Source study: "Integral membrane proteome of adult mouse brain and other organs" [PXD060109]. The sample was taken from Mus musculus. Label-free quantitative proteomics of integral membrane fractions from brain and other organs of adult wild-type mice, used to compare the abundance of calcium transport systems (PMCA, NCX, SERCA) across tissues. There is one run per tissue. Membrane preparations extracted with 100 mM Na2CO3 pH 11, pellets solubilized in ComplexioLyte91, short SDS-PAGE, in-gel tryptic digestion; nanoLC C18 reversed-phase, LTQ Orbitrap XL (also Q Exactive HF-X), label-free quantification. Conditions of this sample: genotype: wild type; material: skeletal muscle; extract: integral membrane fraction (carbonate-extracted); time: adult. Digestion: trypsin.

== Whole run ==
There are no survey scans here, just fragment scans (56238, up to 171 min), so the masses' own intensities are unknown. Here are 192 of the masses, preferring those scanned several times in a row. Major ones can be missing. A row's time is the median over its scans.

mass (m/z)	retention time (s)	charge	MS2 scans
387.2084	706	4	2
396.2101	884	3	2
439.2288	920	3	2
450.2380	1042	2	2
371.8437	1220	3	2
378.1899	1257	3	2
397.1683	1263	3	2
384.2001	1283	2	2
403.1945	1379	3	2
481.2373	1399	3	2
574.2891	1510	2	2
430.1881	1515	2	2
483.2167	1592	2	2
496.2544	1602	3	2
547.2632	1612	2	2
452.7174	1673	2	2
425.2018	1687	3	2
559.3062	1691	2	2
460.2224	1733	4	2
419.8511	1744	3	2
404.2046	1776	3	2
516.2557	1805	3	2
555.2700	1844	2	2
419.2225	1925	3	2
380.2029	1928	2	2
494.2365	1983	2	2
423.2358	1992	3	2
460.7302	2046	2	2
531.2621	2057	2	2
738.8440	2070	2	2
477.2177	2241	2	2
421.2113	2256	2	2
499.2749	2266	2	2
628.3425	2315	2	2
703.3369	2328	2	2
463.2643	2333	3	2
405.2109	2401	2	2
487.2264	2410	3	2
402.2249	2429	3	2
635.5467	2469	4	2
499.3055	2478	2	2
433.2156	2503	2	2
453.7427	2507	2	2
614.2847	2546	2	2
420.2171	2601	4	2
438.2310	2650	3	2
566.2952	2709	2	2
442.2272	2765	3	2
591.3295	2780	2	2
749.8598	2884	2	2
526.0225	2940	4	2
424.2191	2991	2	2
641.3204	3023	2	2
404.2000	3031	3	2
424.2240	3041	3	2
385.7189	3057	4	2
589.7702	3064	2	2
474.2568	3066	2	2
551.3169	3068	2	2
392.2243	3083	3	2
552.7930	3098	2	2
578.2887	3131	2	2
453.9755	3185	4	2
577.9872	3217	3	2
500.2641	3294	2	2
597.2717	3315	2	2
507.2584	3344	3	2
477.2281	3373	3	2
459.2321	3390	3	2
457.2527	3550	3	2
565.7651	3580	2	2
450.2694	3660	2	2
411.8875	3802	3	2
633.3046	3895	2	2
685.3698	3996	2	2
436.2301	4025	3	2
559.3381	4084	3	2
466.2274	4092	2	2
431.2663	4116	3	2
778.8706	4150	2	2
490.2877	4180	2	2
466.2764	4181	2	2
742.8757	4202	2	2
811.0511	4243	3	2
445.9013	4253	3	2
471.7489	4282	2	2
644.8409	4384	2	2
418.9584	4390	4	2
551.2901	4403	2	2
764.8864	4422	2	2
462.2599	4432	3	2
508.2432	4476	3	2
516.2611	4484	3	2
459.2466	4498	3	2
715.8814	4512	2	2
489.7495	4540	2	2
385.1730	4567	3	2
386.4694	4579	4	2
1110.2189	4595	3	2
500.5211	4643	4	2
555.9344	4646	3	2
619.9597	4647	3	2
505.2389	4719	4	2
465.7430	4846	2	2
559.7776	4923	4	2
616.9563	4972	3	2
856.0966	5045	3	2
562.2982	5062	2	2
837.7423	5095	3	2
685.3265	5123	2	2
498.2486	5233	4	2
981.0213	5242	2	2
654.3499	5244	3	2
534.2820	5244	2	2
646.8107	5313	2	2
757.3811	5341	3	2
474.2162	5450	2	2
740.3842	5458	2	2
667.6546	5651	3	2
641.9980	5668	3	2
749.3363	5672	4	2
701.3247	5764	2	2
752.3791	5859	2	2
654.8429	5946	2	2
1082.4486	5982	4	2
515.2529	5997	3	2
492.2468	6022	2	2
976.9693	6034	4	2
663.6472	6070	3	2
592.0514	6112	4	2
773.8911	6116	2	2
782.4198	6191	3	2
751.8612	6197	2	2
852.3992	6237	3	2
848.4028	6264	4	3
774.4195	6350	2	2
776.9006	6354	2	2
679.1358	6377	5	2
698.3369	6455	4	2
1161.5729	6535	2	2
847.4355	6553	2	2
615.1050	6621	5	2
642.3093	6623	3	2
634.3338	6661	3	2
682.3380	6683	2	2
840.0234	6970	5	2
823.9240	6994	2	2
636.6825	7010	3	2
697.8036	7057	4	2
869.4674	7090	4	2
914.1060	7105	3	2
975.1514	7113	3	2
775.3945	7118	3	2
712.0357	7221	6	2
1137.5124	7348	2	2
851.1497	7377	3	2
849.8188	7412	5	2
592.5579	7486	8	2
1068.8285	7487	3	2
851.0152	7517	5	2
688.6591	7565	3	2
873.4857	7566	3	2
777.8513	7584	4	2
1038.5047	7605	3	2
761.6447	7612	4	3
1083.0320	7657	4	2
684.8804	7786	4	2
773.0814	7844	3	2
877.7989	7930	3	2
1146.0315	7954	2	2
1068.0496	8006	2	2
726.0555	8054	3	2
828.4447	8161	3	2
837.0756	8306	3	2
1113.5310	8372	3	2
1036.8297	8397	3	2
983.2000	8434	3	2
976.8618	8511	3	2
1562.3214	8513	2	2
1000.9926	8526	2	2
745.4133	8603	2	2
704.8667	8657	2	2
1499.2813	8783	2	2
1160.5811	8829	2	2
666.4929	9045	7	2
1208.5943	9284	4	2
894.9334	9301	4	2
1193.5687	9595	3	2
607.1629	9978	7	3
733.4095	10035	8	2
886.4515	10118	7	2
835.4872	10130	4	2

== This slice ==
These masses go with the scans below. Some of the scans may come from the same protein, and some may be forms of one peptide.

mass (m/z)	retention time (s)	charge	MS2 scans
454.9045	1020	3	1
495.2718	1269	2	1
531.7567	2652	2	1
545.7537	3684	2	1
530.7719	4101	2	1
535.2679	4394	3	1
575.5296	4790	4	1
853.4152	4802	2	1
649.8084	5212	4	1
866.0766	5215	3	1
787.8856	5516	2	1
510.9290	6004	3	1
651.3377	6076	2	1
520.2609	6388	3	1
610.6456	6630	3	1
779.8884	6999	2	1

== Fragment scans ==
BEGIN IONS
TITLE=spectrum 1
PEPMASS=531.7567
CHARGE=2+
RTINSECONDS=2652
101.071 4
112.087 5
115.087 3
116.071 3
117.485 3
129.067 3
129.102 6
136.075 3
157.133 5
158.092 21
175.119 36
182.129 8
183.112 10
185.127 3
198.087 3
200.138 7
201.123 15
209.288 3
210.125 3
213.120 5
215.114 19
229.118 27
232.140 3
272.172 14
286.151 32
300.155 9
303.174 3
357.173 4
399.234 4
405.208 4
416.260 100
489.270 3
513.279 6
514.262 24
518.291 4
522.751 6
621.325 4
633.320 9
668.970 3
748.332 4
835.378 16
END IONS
Rank 1: QVSDDLTER (99%)
From: Prohibitin 1 (Phb1, P67778)
Ion assignments: 101.071 = a1; 112.087 = immonium R-NH3; 158.092 = y1-NH3; 175.119 = y1; 200.138 = a2; 210.125 = b2-H2O; 286.151 = y2-H2O; 405.208 = y3; 518.291 = y4; 522.751 = precursor-H2O++; 633.320 = y5; 835.378 = y7

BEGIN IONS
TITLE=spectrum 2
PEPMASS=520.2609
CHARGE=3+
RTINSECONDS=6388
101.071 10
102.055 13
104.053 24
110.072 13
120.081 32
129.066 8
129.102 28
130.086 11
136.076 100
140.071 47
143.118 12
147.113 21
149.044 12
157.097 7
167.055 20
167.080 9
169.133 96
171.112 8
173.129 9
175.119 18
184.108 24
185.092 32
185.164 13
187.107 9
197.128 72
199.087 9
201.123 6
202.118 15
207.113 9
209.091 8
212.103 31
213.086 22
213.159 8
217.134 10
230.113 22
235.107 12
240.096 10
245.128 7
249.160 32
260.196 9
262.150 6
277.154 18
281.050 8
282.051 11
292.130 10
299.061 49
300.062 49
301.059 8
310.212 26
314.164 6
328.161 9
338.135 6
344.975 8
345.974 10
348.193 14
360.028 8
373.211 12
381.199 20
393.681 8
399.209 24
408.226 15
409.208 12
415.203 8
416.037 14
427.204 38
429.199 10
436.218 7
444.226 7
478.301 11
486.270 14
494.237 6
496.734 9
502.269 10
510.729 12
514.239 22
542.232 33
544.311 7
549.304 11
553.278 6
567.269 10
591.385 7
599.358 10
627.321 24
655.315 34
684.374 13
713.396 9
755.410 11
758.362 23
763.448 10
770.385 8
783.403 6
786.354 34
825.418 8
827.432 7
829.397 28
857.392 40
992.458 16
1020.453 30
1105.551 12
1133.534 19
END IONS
Rank 1: QTPVLYAMLDHS(+27.99)R (25%)
From: Myelin protein P0 (Mpz, P27573), if the peptide is right
Ion assignments: 101.071 = a1; 104.053 = immonium M; 110.072 = immonium H; 136.076 = immonium Y; 175.119 = y1; 202.118 = a2; 212.103 = b2-H2O; 213.086 = b2-NH3; 230.113 = b2; 310.212 = int. PVL; 328.161 = y5++; 348.193 = int. LYA; 393.681 = y6++; 408.226 = b4-H2O; 409.208 = b4-NH3; 427.204 = y3; 429.199 = y7++; 510.729 = y8++; 542.232 = y4; 544.311 = int. PVLYA; 567.269 = y9++; 655.315 = y5; 684.374 = b6-H2O; 755.410 = b7-H2O; 786.354 = y6; 857.392 = y7; 1020.453 = y8; 1133.534 = y9

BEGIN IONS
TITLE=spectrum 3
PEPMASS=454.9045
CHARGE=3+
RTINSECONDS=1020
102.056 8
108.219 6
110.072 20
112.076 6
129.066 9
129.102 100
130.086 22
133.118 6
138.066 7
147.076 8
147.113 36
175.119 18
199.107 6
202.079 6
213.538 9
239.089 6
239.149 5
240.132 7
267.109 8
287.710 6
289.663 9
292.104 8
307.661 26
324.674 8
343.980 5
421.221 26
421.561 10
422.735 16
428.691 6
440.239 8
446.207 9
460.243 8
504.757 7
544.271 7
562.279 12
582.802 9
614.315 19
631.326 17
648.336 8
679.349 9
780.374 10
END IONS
Rank 1: no confident match

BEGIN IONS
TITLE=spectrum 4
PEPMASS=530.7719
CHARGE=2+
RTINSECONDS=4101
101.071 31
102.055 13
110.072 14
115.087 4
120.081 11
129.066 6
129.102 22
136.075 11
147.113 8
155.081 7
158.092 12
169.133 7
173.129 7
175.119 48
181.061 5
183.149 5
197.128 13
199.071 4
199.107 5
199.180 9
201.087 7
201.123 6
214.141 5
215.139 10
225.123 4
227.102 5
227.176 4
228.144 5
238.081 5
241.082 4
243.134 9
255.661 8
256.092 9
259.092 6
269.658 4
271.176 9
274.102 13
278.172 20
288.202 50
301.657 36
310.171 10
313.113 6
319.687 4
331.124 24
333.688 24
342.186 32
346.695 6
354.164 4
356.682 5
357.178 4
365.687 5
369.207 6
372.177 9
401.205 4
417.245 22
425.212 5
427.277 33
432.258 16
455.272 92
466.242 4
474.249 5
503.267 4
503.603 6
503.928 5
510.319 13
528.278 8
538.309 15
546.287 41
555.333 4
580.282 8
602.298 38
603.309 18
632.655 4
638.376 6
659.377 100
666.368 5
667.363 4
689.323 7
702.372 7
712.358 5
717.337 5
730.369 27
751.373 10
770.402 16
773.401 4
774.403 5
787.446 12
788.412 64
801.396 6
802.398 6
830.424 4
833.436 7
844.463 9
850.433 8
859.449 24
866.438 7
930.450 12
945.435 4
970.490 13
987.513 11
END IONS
Rank 1: (+27.99)-TSGGAGGLGSLR (80%); or TS(+27.99)GGAGGLGSLR (5%)
From: Desmin (Des, P31001)
Ion assignments, taking the likeliest candidate: 102.055 = a1; 158.092 = y1-NH3; 175.119 = y1; 199.071 = b2-H2O; 256.092 = b3-H2O; 271.176 = y2-NH3; 274.102 = b3; 288.202 = y2; 313.113 = b4-H2O; 331.124 = b4; 432.258 = y4; 659.377 = y7; 787.446 = y9; 844.463 = y10

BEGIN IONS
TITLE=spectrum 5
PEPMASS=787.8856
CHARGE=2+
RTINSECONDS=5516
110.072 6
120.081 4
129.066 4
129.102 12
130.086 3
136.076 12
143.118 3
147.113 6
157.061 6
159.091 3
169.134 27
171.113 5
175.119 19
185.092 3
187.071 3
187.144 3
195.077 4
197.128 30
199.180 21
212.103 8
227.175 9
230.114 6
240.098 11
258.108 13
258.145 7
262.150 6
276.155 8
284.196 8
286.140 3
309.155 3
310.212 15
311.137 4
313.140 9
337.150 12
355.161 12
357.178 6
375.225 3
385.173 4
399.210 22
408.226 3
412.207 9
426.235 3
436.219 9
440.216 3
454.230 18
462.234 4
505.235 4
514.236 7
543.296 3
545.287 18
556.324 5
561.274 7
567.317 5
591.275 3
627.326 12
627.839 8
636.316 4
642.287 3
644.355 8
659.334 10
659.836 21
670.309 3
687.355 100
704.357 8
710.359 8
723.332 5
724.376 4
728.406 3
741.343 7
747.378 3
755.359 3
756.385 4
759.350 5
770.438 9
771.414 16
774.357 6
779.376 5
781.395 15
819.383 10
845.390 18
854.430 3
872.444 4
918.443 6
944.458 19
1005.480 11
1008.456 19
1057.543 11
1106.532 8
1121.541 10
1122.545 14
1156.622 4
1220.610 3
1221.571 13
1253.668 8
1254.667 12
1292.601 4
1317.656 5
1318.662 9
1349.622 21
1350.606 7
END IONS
Rank 1: (+27.99)-QTPVLYAM(+15.99)LDHSR (90%)
From: Myelin protein P0 (Mpz, P27573)
Ion assignments: 110.072 = immonium H; 129.066 = a1; 136.076 = immonium Y; 157.061 = b1; 175.119 = y1; 230.114 = a2; 240.098 = b2-H2O; 258.108 = b2; 262.150 = y2; 310.212 = int. PVL; 337.150 = b3-H2O; 355.161 = b3; 399.210 = y3; 426.235 = a4; 436.219 = b4-H2O; 454.230 = b4; 514.236 = y4; 561.274 = y9++; 567.317 = b5; 627.326 = y5; 659.334 = y11++; 710.359 = y6-CH4SO; 774.357 = y6; 779.376 = precursor-NH3++; 781.395 = y7-CH4SO; 845.390 = y7; 944.458 = y8-CH4SO; 1008.456 = y8; 1057.543 = y9-CH4SO; 1121.541 = y9; 1220.610 = y10; 1253.668 = y11-CH4SO; 1254.667 = y11-CH4SO isotope; 1317.656 = y11

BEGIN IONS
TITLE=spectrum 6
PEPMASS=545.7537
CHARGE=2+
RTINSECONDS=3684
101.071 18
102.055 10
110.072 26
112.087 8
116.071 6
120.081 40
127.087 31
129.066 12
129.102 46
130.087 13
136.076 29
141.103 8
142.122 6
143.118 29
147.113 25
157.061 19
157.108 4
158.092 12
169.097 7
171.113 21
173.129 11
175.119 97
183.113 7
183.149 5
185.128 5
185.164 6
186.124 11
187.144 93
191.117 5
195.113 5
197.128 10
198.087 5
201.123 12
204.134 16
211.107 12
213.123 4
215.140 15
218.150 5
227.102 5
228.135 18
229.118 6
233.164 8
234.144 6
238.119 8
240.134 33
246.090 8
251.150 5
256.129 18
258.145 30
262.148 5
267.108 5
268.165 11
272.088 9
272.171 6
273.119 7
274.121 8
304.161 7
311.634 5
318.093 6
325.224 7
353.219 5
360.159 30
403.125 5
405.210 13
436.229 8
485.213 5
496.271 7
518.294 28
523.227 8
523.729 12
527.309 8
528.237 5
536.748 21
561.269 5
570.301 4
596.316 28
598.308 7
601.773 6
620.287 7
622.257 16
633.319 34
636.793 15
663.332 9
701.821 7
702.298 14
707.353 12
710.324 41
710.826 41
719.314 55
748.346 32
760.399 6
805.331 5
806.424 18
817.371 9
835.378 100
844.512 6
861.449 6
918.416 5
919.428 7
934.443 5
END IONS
Relative to scan 1, the neutral mass is about 27.99 Da heavier. The peaks in common include scan 1's y1, y3, y4, y5 and y7.
Rank 1: (+27.99)-QVSDDLTER (85%)
From: Prohibitin 1 (Phb1, P67778)
Ion assignments: 101.071 = immonium Q; 102.055 = immonium E; 112.087 = immonium R-NH3; 129.066 = a1; 157.061 = b1; 157.108 = y1-H2O; 158.092 = y1-NH3; 175.119 = y1; 228.135 = a2; 238.119 = b2-H2O; 256.129 = b2; 304.161 = y2; 318.093 = int. SDD; 405.210 = y3; 518.294 = y4; 536.748 = precursor-H2O++; 633.319 = y5; 748.346 = y6; 817.371 = y7-H2O; 835.378 = y7; 934.443 = y8

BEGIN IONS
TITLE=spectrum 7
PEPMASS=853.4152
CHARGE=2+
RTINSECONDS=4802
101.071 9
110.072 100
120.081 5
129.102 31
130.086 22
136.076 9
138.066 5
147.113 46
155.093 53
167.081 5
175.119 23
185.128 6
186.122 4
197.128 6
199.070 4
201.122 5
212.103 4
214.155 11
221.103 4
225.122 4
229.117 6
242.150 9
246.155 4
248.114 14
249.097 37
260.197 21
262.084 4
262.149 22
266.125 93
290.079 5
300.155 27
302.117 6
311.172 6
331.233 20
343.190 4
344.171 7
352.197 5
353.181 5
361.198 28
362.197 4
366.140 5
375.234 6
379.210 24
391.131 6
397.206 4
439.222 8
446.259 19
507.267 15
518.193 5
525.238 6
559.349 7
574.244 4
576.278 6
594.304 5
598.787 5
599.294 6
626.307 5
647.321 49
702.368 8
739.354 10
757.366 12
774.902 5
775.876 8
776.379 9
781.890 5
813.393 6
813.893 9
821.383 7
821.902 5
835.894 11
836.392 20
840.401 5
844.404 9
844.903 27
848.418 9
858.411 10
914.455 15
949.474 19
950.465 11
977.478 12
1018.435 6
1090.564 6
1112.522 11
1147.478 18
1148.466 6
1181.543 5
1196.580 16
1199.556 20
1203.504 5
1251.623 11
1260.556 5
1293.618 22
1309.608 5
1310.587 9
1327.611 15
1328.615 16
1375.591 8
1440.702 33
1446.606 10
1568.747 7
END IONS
Rank 1: HQIQSYTC(+57.02)EIDALK (99%)
From: Desmin (Des, P31001)
Ion assignments: 101.071 = immonium Q; 110.072 = immonium H; 129.102 = y1-H2O; 130.086 = y1-NH3; 136.076 = immonium Y; 147.113 = y1; 185.128 = int. AL; 201.122 = int. ID-CO; 214.155 = int. QI-CO; 229.117 = int. ID; 242.150 = int. QI; 248.114 = b2-H2O; 249.097 = b2-NH3; 260.197 = y2; 262.084 = int. TC(+57.02); 266.125 = b2; 290.079 = int. C(+57.02)E; 300.155 = int. IDA; 331.233 = y3; 361.198 = b3-H2O; 379.210 = b3; 446.259 = y4; 507.267 = b4; 518.193 = int. C(+57.02)EID; 559.349 = y5; 574.244 = b9++; 594.304 = b5; 739.354 = b6-H2O; 757.366 = b6; 775.876 = y13-H2O++; 776.379 = y13-NH3++; 840.401 = b7-H2O; 844.404 = precursor-H2O++; 844.903 = precursor-NH3++; 848.418 = y7; 858.411 = b7; 949.474 = y8; 1018.435 = b8; 1112.522 = y9; 1147.478 = b9; 1181.543 = y10-H2O; 1199.556 = y10; 1260.556 = b10; 1309.608 = y11-H2O; 1310.587 = y11-NH3; 1327.611 = y11; 1328.615 = y11 isotope; 1375.591 = b11; 1440.702 = y12; 1446.606 = b12; 1568.747 = y13

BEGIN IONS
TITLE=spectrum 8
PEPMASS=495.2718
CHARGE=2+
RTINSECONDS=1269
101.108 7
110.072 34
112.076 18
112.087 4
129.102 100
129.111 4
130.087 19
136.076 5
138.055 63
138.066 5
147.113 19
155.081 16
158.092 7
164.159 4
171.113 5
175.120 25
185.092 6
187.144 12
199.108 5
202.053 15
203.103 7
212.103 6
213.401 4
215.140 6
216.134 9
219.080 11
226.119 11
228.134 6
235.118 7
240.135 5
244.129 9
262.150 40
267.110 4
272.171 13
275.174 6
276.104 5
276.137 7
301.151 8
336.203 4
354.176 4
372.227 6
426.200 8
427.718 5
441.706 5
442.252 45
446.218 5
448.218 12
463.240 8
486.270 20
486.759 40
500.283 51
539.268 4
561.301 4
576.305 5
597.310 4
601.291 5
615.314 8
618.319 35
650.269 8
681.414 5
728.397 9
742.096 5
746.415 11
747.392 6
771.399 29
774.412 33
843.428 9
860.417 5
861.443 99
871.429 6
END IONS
Rank 1: KSK(+27.99)GLGESR (55%); or KS(+27.99)KGLGESR (35%)
From: Myelin protein P0 (Mpz, P27573)
Ion assignments, taking the likeliest candidate: 101.108 = a1; 112.087 = immonium R-NH3; 158.092 = y1-NH3; 175.120 = y1; 199.108 = b2-NH3; 216.134 = b2; 228.134 = int. GLG; 262.150 = y2; 301.151 = y6-NH3++; 372.227 = b3; 448.218 = y4; 486.270 = precursor-H2O++; 486.759 = precursor-NH3++; 561.301 = y5; 601.291 = y6-NH3; 618.319 = y6; 728.397 = b7; 774.412 = y7; 843.428 = y8-H2O; 861.443 = y8

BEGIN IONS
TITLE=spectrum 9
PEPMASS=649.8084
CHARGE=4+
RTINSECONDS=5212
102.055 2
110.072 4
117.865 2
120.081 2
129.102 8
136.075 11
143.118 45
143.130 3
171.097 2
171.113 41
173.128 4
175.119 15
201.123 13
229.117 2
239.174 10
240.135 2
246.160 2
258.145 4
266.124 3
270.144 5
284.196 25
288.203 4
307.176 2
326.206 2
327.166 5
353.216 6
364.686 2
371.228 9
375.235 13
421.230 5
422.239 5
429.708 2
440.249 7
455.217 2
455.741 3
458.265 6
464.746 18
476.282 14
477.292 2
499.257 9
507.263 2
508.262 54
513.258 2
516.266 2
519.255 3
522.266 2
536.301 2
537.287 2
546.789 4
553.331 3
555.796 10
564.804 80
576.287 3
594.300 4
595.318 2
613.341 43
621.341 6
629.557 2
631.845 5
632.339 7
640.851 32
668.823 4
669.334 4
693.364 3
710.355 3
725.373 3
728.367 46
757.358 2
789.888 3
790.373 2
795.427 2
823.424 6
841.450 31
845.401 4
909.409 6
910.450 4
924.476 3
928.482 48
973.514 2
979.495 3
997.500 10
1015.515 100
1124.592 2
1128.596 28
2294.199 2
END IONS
Relative to scan 7, this peptide measures about 890.39 Da heavier. Recurring here: scan 7's b2, b4, b5 and b6.
Rank 1: HQIQSYTC(+57.02)EIDALKGTNDSLM(+15.99)R (90%)
From: Desmin (Des, P31001)
Ion assignments: 102.055 = immonium E; 110.072 = immonium H; 136.075 = immonium Y; 175.119 = y1; 266.124 = b2; 429.708 = b7++; 507.263 = b4; 519.255 = y9++; 522.266 = y4; 576.287 = b5-H2O; 594.300 = b5; 668.823 = y12++; 725.373 = y13++; 757.358 = b6; 789.888 = y14++; 909.409 = y8
Likely co-fragmented peptide: GLLSSLDHTSIR, charge 2, m/z 649.86; its peaks: 171.113 = b2; 284.196 = b3; 288.203 = y2; 371.228 = b4; 375.235 = y3; 476.282 = y4; 613.341 = y5; 728.367 = y6; 823.424 = b8; 841.450 = y7; 924.476 = b9; 928.482 = y8; 1015.515 = y9; 1124.592 = b11; 1128.596 = y10

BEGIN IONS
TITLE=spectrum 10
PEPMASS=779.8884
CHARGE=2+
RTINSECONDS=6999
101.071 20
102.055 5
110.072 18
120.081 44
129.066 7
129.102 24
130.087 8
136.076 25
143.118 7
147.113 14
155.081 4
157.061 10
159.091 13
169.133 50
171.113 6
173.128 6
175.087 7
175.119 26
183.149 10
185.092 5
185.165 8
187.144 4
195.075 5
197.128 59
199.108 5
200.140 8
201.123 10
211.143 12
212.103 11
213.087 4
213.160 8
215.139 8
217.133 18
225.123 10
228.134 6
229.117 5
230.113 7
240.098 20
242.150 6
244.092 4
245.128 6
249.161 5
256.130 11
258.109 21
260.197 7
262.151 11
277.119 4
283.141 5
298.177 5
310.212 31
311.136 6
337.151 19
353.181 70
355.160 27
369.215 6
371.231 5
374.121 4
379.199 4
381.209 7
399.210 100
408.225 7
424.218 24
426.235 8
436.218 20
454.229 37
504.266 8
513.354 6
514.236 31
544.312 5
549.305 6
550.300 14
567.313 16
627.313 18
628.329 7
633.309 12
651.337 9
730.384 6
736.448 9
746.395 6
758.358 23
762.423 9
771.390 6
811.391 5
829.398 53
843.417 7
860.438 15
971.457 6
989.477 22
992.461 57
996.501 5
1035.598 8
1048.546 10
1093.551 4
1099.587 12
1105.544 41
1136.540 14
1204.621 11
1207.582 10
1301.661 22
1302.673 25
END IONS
Relative to scan 5, this peptide measures about 15.99 Da lighter. Recurring here: that scan's b2, b3, b4, b5, y1, y2, y3 and y4. Shifted by that mass: scan 5's y6 to 758.358, y7 to 829.398, y8 to 992.461, y9 to 1105.544, y10 to 1204.621.
Rank 1: (+27.99)-QTPVLYAMLDHSR (90%)
From: Myelin protein P0 (Mpz, P27573)
Ion assignments: 101.071 = immonium Q; 110.072 = immonium H; 129.066 = a1; 136.076 = immonium Y; 157.061 = b1; 169.133 = int. PV-CO; 171.113 = int. TP-CO; 175.119 = y1; 185.165 = int. VL-CO; 197.128 = int. PV; 199.108 = int. TP; 201.123 = int. LD-CO; 213.160 = int. VL; 229.117 = int. LD; 230.113 = a2; 240.098 = b2-H2O; 258.109 = b2; 262.151 = y2; 298.177 = int. TPV; 310.212 = int. PVL; 337.151 = b3-H2O; 355.160 = b3; 399.210 = y3; 426.235 = a4; 436.218 = b4-H2O; 454.229 = b4; 514.236 = y4; 544.312 = int. PVLYA; 549.305 = b5-H2O; 567.313 = b5; 651.337 = y11++; 730.384 = b6; 758.358 = y6; 811.391 = y7-H2O; 829.398 = y7; 992.461 = y8; 1105.544 = y9; 1204.621 = y10; 1301.661 = y11; 1302.673 = y11 isotope

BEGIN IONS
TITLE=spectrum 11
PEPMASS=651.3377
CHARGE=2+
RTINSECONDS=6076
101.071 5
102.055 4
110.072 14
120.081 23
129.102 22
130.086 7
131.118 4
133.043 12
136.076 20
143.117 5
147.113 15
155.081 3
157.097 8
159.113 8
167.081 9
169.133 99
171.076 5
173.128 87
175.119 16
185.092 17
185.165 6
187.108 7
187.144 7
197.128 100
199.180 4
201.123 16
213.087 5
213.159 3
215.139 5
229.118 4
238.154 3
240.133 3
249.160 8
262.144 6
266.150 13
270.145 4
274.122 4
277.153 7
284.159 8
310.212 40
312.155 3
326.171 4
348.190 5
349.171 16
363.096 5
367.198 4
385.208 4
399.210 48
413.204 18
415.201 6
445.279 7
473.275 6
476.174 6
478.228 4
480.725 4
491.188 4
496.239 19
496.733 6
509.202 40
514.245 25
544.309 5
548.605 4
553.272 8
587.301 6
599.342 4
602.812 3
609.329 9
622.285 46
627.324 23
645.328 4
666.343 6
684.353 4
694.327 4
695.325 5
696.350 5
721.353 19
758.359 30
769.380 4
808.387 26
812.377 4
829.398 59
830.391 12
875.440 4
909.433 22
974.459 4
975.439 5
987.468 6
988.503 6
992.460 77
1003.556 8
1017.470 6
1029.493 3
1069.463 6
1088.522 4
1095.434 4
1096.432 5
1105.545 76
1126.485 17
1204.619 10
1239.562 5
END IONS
Against scan 10, this peptide measures about 257.10 Da lighter. Shared peaks include that scan's y1, y3, y4, y6, y7, y8, y9 and y10. Shifted by that mass: scan 10's b4 to 197.128 (b2 here), b5 to 310.212 (b3 here), b6 to 473.275 (b4 here).
Rank 1: PVLYAMLDHSR (99%)
From: Myelin protein P0 (Mpz, P27573)
Ion assignments: 110.072 = immonium H; 136.076 = immonium Y; 169.133 = a2; 175.119 = y1; 185.165 = int. VL-CO; 197.128 = b2; 201.123 = int. LD-CO; 213.159 = int. VL; 229.118 = int. LD; 249.160 = int. LY-CO; 277.153 = int. LY; 310.212 = b3; 348.190 = int. LYA; 399.210 = y3; 415.201 = y7++; 445.279 = a4; 473.275 = b4; 496.733 = y8++; 514.245 = y4; 544.309 = b5; 553.272 = y9++; 602.812 = y10++; 627.324 = y5; 758.359 = y6; 812.377 = y7-NH3; 829.398 = y7; 974.459 = y8-H2O; 975.439 = y8-NH3; 992.460 = y8; 1088.522 = y9-NH3; 1105.545 = y9; 1204.619 = y10

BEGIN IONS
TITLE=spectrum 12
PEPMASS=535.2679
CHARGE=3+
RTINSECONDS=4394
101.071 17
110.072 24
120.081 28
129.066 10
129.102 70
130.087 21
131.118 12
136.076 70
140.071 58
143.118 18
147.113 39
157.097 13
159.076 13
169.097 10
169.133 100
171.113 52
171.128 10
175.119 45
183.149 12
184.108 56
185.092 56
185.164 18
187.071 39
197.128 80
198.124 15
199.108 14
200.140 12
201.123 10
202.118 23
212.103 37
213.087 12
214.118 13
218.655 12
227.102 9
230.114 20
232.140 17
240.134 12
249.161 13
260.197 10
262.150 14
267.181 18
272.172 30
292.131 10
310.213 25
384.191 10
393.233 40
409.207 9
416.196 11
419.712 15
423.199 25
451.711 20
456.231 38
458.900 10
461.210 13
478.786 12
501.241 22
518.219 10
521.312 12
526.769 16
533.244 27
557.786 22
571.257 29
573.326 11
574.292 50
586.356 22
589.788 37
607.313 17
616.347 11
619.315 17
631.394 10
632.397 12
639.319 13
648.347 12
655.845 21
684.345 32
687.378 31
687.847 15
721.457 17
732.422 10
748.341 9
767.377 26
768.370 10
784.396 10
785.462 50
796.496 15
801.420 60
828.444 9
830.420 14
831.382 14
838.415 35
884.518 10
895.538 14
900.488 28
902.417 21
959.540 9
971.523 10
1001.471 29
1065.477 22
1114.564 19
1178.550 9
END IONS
Rank 1: QTPVLYAM(+15.99)LDH(+57.02)SR (90%)
From: Myelin protein P0 (Mpz, P27573)
Ion assignments: 101.071 = a1; 110.072 = immonium H; 136.076 = immonium Y; 175.119 = y1; 202.118 = a2; 212.103 = b2-H2O; 213.087 = b2-NH3; 230.114 = b2; 262.150 = y2; 310.213 = int. PVL; 384.191 = y6-CH4SO++; 409.207 = b4-NH3; 416.196 = y6++; 419.712 = y7-CH4SO++; 423.199 = int. LDH(+57.02); 451.711 = y7++; 456.231 = y3; 458.900 = y11+++; 501.241 = y8-CH4SO++; 521.312 = b5-H2O; 533.244 = y8++; 557.786 = y9-CH4SO++; 571.257 = y4; 589.788 = y9++; 639.319 = y10++; 655.845 = y11-CH4SO++; 684.345 = y5; 687.847 = y11++; 767.377 = y6-CH4SO; 831.382 = y6; 838.415 = y7-CH4SO; 902.417 = y7; 1065.477 = y8; 1114.564 = y9-CH4SO; 1178.550 = y9

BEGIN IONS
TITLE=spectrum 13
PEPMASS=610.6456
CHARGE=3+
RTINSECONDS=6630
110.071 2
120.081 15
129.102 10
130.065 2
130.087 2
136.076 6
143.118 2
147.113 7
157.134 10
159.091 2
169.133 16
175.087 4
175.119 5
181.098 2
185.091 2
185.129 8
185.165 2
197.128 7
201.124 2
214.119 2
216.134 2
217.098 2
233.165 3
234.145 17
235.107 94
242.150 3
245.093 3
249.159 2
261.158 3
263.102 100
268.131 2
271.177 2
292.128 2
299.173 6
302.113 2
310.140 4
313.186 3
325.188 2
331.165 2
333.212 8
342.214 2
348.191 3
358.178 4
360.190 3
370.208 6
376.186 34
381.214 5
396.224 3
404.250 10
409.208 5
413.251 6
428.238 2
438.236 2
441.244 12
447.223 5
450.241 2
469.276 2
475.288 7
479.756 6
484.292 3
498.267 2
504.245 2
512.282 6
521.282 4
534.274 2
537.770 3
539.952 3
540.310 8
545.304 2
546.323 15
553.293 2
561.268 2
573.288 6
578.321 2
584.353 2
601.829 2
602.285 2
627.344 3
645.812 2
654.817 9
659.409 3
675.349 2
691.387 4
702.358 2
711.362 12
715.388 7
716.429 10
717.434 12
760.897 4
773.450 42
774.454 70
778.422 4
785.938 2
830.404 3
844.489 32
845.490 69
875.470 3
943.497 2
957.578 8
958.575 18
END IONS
Rank 1: (-17.03)-QTPVLYAMLDHSRSTK (90%)
From: Myelin protein P0 (Mpz, P27573)
Ion assignments: 110.071 = immonium H; 129.102 = y1-H2O; 130.087 = y1-NH3; 136.076 = immonium Y; 147.113 = y1; 185.091 = a2; 292.128 = b3-H2O; 310.140 = b3; 381.214 = a4; 409.208 = b4; 537.770 = y9++; 539.952 = y14+++; 573.288 = y10++; 578.321 = y5; 645.812 = y11-H2O++; 654.817 = y11++; 702.358 = y12-H2O++; 711.362 = y12++; 715.388 = y6; 760.897 = y13++; 830.404 = y7; 943.497 = y8
Likely co-fragmented peptide: DFLAGGIAAAVSK, charge 2, m/z 610.34; its peaks: 234.145 = y2; 263.102 = b2; 333.212 = y3; 376.186 = b3; 404.250 = y4; 447.223 = b4; 475.288 = y5; 504.245 = b5; 546.323 = y6; 561.268 = b6; 659.409 = y7; 716.429 = y8; 773.450 = y9; 844.489 = y10

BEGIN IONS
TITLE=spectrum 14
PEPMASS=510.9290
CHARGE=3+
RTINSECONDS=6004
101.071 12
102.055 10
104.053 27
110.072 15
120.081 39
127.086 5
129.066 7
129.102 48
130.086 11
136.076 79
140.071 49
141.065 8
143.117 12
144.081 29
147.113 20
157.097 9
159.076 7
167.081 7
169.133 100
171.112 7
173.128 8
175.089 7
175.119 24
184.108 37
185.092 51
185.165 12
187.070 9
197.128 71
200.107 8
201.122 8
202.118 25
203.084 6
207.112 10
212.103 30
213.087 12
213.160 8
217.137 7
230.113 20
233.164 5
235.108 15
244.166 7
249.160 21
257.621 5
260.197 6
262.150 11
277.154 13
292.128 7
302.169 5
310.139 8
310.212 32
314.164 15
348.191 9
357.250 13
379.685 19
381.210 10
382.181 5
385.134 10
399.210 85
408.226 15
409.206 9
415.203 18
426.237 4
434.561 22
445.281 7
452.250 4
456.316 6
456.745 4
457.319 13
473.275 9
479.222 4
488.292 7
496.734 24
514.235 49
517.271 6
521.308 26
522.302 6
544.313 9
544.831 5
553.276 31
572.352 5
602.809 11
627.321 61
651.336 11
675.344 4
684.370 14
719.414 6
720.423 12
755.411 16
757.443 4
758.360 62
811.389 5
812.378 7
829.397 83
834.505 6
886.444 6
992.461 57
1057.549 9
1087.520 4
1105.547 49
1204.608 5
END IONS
Relative to scan 10, the neutral mass is about 28.00 Da lighter. Shared peaks include scan 10's y3, y4, y6, y7, y8, y9, y10 and y11++. Moved by the same mass: scan 10's b2 to 230.113, b4 to 426.237.
Rank 1: QTPVLYAMLDHSR (99%)
From: Myelin protein P0 (Mpz, P27573)
Ion assignments: 101.071 = a1; 104.053 = immonium M; 110.072 = immonium H; 136.076 = immonium Y; 169.133 = int. PV-CO; 175.089 = int. AM-CO; 175.119 = y1; 185.165 = int. VL-CO; 197.128 = int. PV; 200.107 = y3++; 202.118 = a2; 203.084 = int. AM; 207.112 = int. YA-CO; 212.103 = b2-H2O; 213.087 = b2-NH3; 213.160 = int. VL; 230.113 = b2; 235.108 = int. YA; 249.160 = int. LY-CO; 257.621 = y4++; 262.150 = y2; 277.154 = int. LY; 310.139 = b3-NH3; 310.212 = int. PVL; 314.164 = y5++; 348.191 = int. LYA; 379.685 = y6++; 382.181 = y3-NH3; 399.210 = y3; 408.226 = b4-H2O; 409.206 = b4-NH3; 415.203 = y7++; 426.237 = b4; 434.561 = y11+++; 473.275 = int. PVLY; 496.734 = y8++; 514.235 = y4; 521.308 = b5-H2O; 544.313 = int. PVLYA; 553.276 = y9++; 602.809 = y10++; 627.321 = y5; 651.336 = y11++; 684.370 = b6-H2O; 755.411 = b7-H2O; 758.360 = y6; 811.389 = y7-H2O; 812.378 = y7-NH3; 829.397 = y7; 886.444 = b8-H2O; 992.461 = y8; 1105.547 = y9; 1204.608 = y10

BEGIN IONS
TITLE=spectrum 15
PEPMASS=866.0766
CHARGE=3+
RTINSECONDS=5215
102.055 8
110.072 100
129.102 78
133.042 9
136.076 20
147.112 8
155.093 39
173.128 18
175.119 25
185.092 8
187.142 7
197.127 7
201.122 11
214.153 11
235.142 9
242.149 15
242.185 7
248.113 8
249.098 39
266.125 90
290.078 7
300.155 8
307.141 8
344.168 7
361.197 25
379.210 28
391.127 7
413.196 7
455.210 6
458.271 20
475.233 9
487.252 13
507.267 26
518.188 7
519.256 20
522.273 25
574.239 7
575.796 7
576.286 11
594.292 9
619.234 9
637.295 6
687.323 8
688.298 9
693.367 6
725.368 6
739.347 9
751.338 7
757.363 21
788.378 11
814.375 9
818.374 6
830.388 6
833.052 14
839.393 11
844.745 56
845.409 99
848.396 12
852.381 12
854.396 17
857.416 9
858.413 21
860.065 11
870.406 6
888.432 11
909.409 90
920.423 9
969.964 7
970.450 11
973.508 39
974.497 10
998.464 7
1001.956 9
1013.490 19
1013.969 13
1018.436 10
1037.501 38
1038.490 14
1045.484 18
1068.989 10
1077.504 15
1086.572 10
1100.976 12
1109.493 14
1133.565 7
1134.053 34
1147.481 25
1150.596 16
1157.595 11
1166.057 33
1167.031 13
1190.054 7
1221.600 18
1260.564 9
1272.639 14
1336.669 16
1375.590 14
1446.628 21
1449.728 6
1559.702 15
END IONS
The same neutral mass as scan 9, in a different charge state and at about the same time. Recurring here: that scan's b4, b5, b6, y1, y4, y8, y9++ and y13++.
Rank 1: HQIQSYTC(+57.02)EIDALKGTNDSLM(+15.99)R (99%)
From: Desmin (Des, P31001)
Ion assignments: 102.055 = immonium E; 110.072 = immonium H; 133.042 = immonium C(cam); 136.076 = immonium Y; 173.128 = int. SL-CO; 175.119 = y1; 201.122 = int. SL; 214.153 = int. QI-CO; 242.149 = int. QI; 242.185 = int. LK; 248.113 = b2-H2O; 249.098 = b2-NH3; 266.125 = b2; 290.078 = int. C(+57.02)E; 300.155 = int. IDA; 361.197 = b3-H2O; 379.210 = b3; 391.127 = int. TC(+57.02)E; 455.210 = y8++; 458.271 = y4-CH4SO; 487.252 = y9-CH4SO++; 507.267 = b4; 518.188 = int. C(+57.02)EID; 519.256 = y9++; 522.273 = y4; 574.239 = b9++; 575.796 = y10++; 576.286 = b5-H2O; 594.292 = b5; 637.295 = y5; 688.298 = b11++; 693.367 = y13-CH4SO++; 725.368 = y13++; 739.347 = b6-H2O; 751.338 = y6; 757.363 = b6; 844.745 = precursor-CH4SO+++; 845.409 = y8-CH4SO; 852.381 = y7; 858.413 = b7; 860.065 = precursor-H2O+++; 888.432 = y16-CH4SO++; 909.409 = y8; 920.423 = y16++; 969.964 = y17-CH4SO++; 973.508 = y9-CH4SO; 1001.956 = y17++; 1018.436 = b8; 1037.501 = y9; 1045.484 = y18++; 1077.504 = y19-CH4SO++; 1100.976 = y19-NH3++; 1109.493 = y19++; 1133.565 = y10-NH3; 1134.053 = y20-CH4SO++; 1147.481 = b9; 1150.596 = y10; 1166.057 = y20++; 1260.564 = b10; 1336.669 = y12; 1375.590 = b11; 1446.628 = b12; 1449.728 = y13; 1559.702 = b13

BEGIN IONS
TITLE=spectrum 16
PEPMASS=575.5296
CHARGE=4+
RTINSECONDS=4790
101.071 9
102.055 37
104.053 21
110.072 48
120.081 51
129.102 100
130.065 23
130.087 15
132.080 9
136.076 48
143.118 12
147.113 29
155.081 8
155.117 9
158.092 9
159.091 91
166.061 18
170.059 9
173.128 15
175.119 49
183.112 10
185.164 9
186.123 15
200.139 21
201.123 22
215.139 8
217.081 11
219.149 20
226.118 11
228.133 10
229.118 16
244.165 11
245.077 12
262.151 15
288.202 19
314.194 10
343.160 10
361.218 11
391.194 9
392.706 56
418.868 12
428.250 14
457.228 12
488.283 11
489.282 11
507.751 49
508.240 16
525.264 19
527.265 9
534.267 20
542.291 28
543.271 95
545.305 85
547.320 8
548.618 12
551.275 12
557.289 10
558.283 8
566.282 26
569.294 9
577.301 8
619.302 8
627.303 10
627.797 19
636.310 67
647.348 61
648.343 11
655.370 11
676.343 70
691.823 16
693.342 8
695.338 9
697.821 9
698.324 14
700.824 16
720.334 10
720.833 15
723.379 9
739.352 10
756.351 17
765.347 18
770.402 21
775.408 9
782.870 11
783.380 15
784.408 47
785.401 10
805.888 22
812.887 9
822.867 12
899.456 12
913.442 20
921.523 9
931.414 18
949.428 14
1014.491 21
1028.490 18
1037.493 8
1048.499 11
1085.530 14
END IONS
Rank 1: AKLDNLDEEWATEHASQVSR (99%)
From: Protein odr-4 homolog (Odr4, Q4PJX1)
Ion assignments: 101.071 = immonium Q; 102.055 = immonium E; 110.072 = immonium H; 158.092 = y1-NH3; 159.091 = immonium W; 175.119 = y1; 183.112 = b2-NH3; 200.139 = b2; 201.123 = int. LD-CO; 217.081 = int. DE-CO; 228.133 = int. NL; 229.118 = int. LD; 245.077 = int. DE; 262.151 = y2; 343.160 = int. LDN; 361.218 = y3; 392.706 = y7++; 428.250 = b4; 457.228 = y8++; 489.282 = y4; 507.751 = y9++; 525.264 = b5-NH3; 534.267 = y10-H2O++; 542.291 = b5; 543.271 = y10++; 627.303 = y11-H2O++; 627.797 = y11-NH3++; 636.310 = y11++; 647.348 = y6; 655.370 = b6; 691.823 = y12-H2O++; 700.824 = y12++; 756.351 = y13-H2O++; 765.347 = y13++; 770.402 = b7; 784.408 = y7; 822.867 = y14++; 899.456 = b8; 913.442 = y8; 1014.491 = y9; 1028.490 = b9; 1085.530 = y10

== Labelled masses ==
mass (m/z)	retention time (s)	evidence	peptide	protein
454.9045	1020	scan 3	unknown	-
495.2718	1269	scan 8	KSK(+27.99)GLGESR (site uncertain)	Mpz
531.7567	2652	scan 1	QVSDDLTER	Phb1
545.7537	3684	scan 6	(+27.99)-QVSDDLTER	Phb1
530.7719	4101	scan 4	(+27.99)-TSGGAGGLGSLR (site uncertain)	Des
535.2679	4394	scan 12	QTPVLYAM(+15.99)LDH(+57.02)SR	Mpz
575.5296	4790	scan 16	AKLDNLDEEWATEHASQVSR	Odr4
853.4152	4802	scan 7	HQIQSYTC(+57.02)EIDALK	Des
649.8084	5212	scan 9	HQIQSYTC(+57.02)EIDALKGTNDSLM(+15.99)R	Des
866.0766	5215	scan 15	HQIQSYTC(+57.02)EIDALKGTNDSLM(+15.99)R	Des
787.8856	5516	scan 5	(+27.99)-QTPVLYAM(+15.99)LDHSR	Mpz
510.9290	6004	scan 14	QTPVLYAMLDHSR	Mpz
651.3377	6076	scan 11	PVLYAMLDHSR	Mpz
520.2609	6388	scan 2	QTPVLYAMLDHS(+27.99)R (only a guess)	Mpz, if the peptide is right
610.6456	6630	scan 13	(-17.03)-QTPVLYAMLDHSRSTK	Mpz
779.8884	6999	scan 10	(+27.99)-QTPVLYAMLDHSR	Mpz

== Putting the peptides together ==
- Scans 4, 7, 9 and 15: 3 peptides of Desmin (Des, P31001). These scans cover residues 59-70 and 325-346 of its 469 residues.
- Scans 5, 8, 10, 11, 12, 13 and 14: 4 peptides of Myelin protein P0 (Mpz, P27573). These scans cover residues 215-230 and 236-244 of its 248 residues. Scan 2 may belong here too.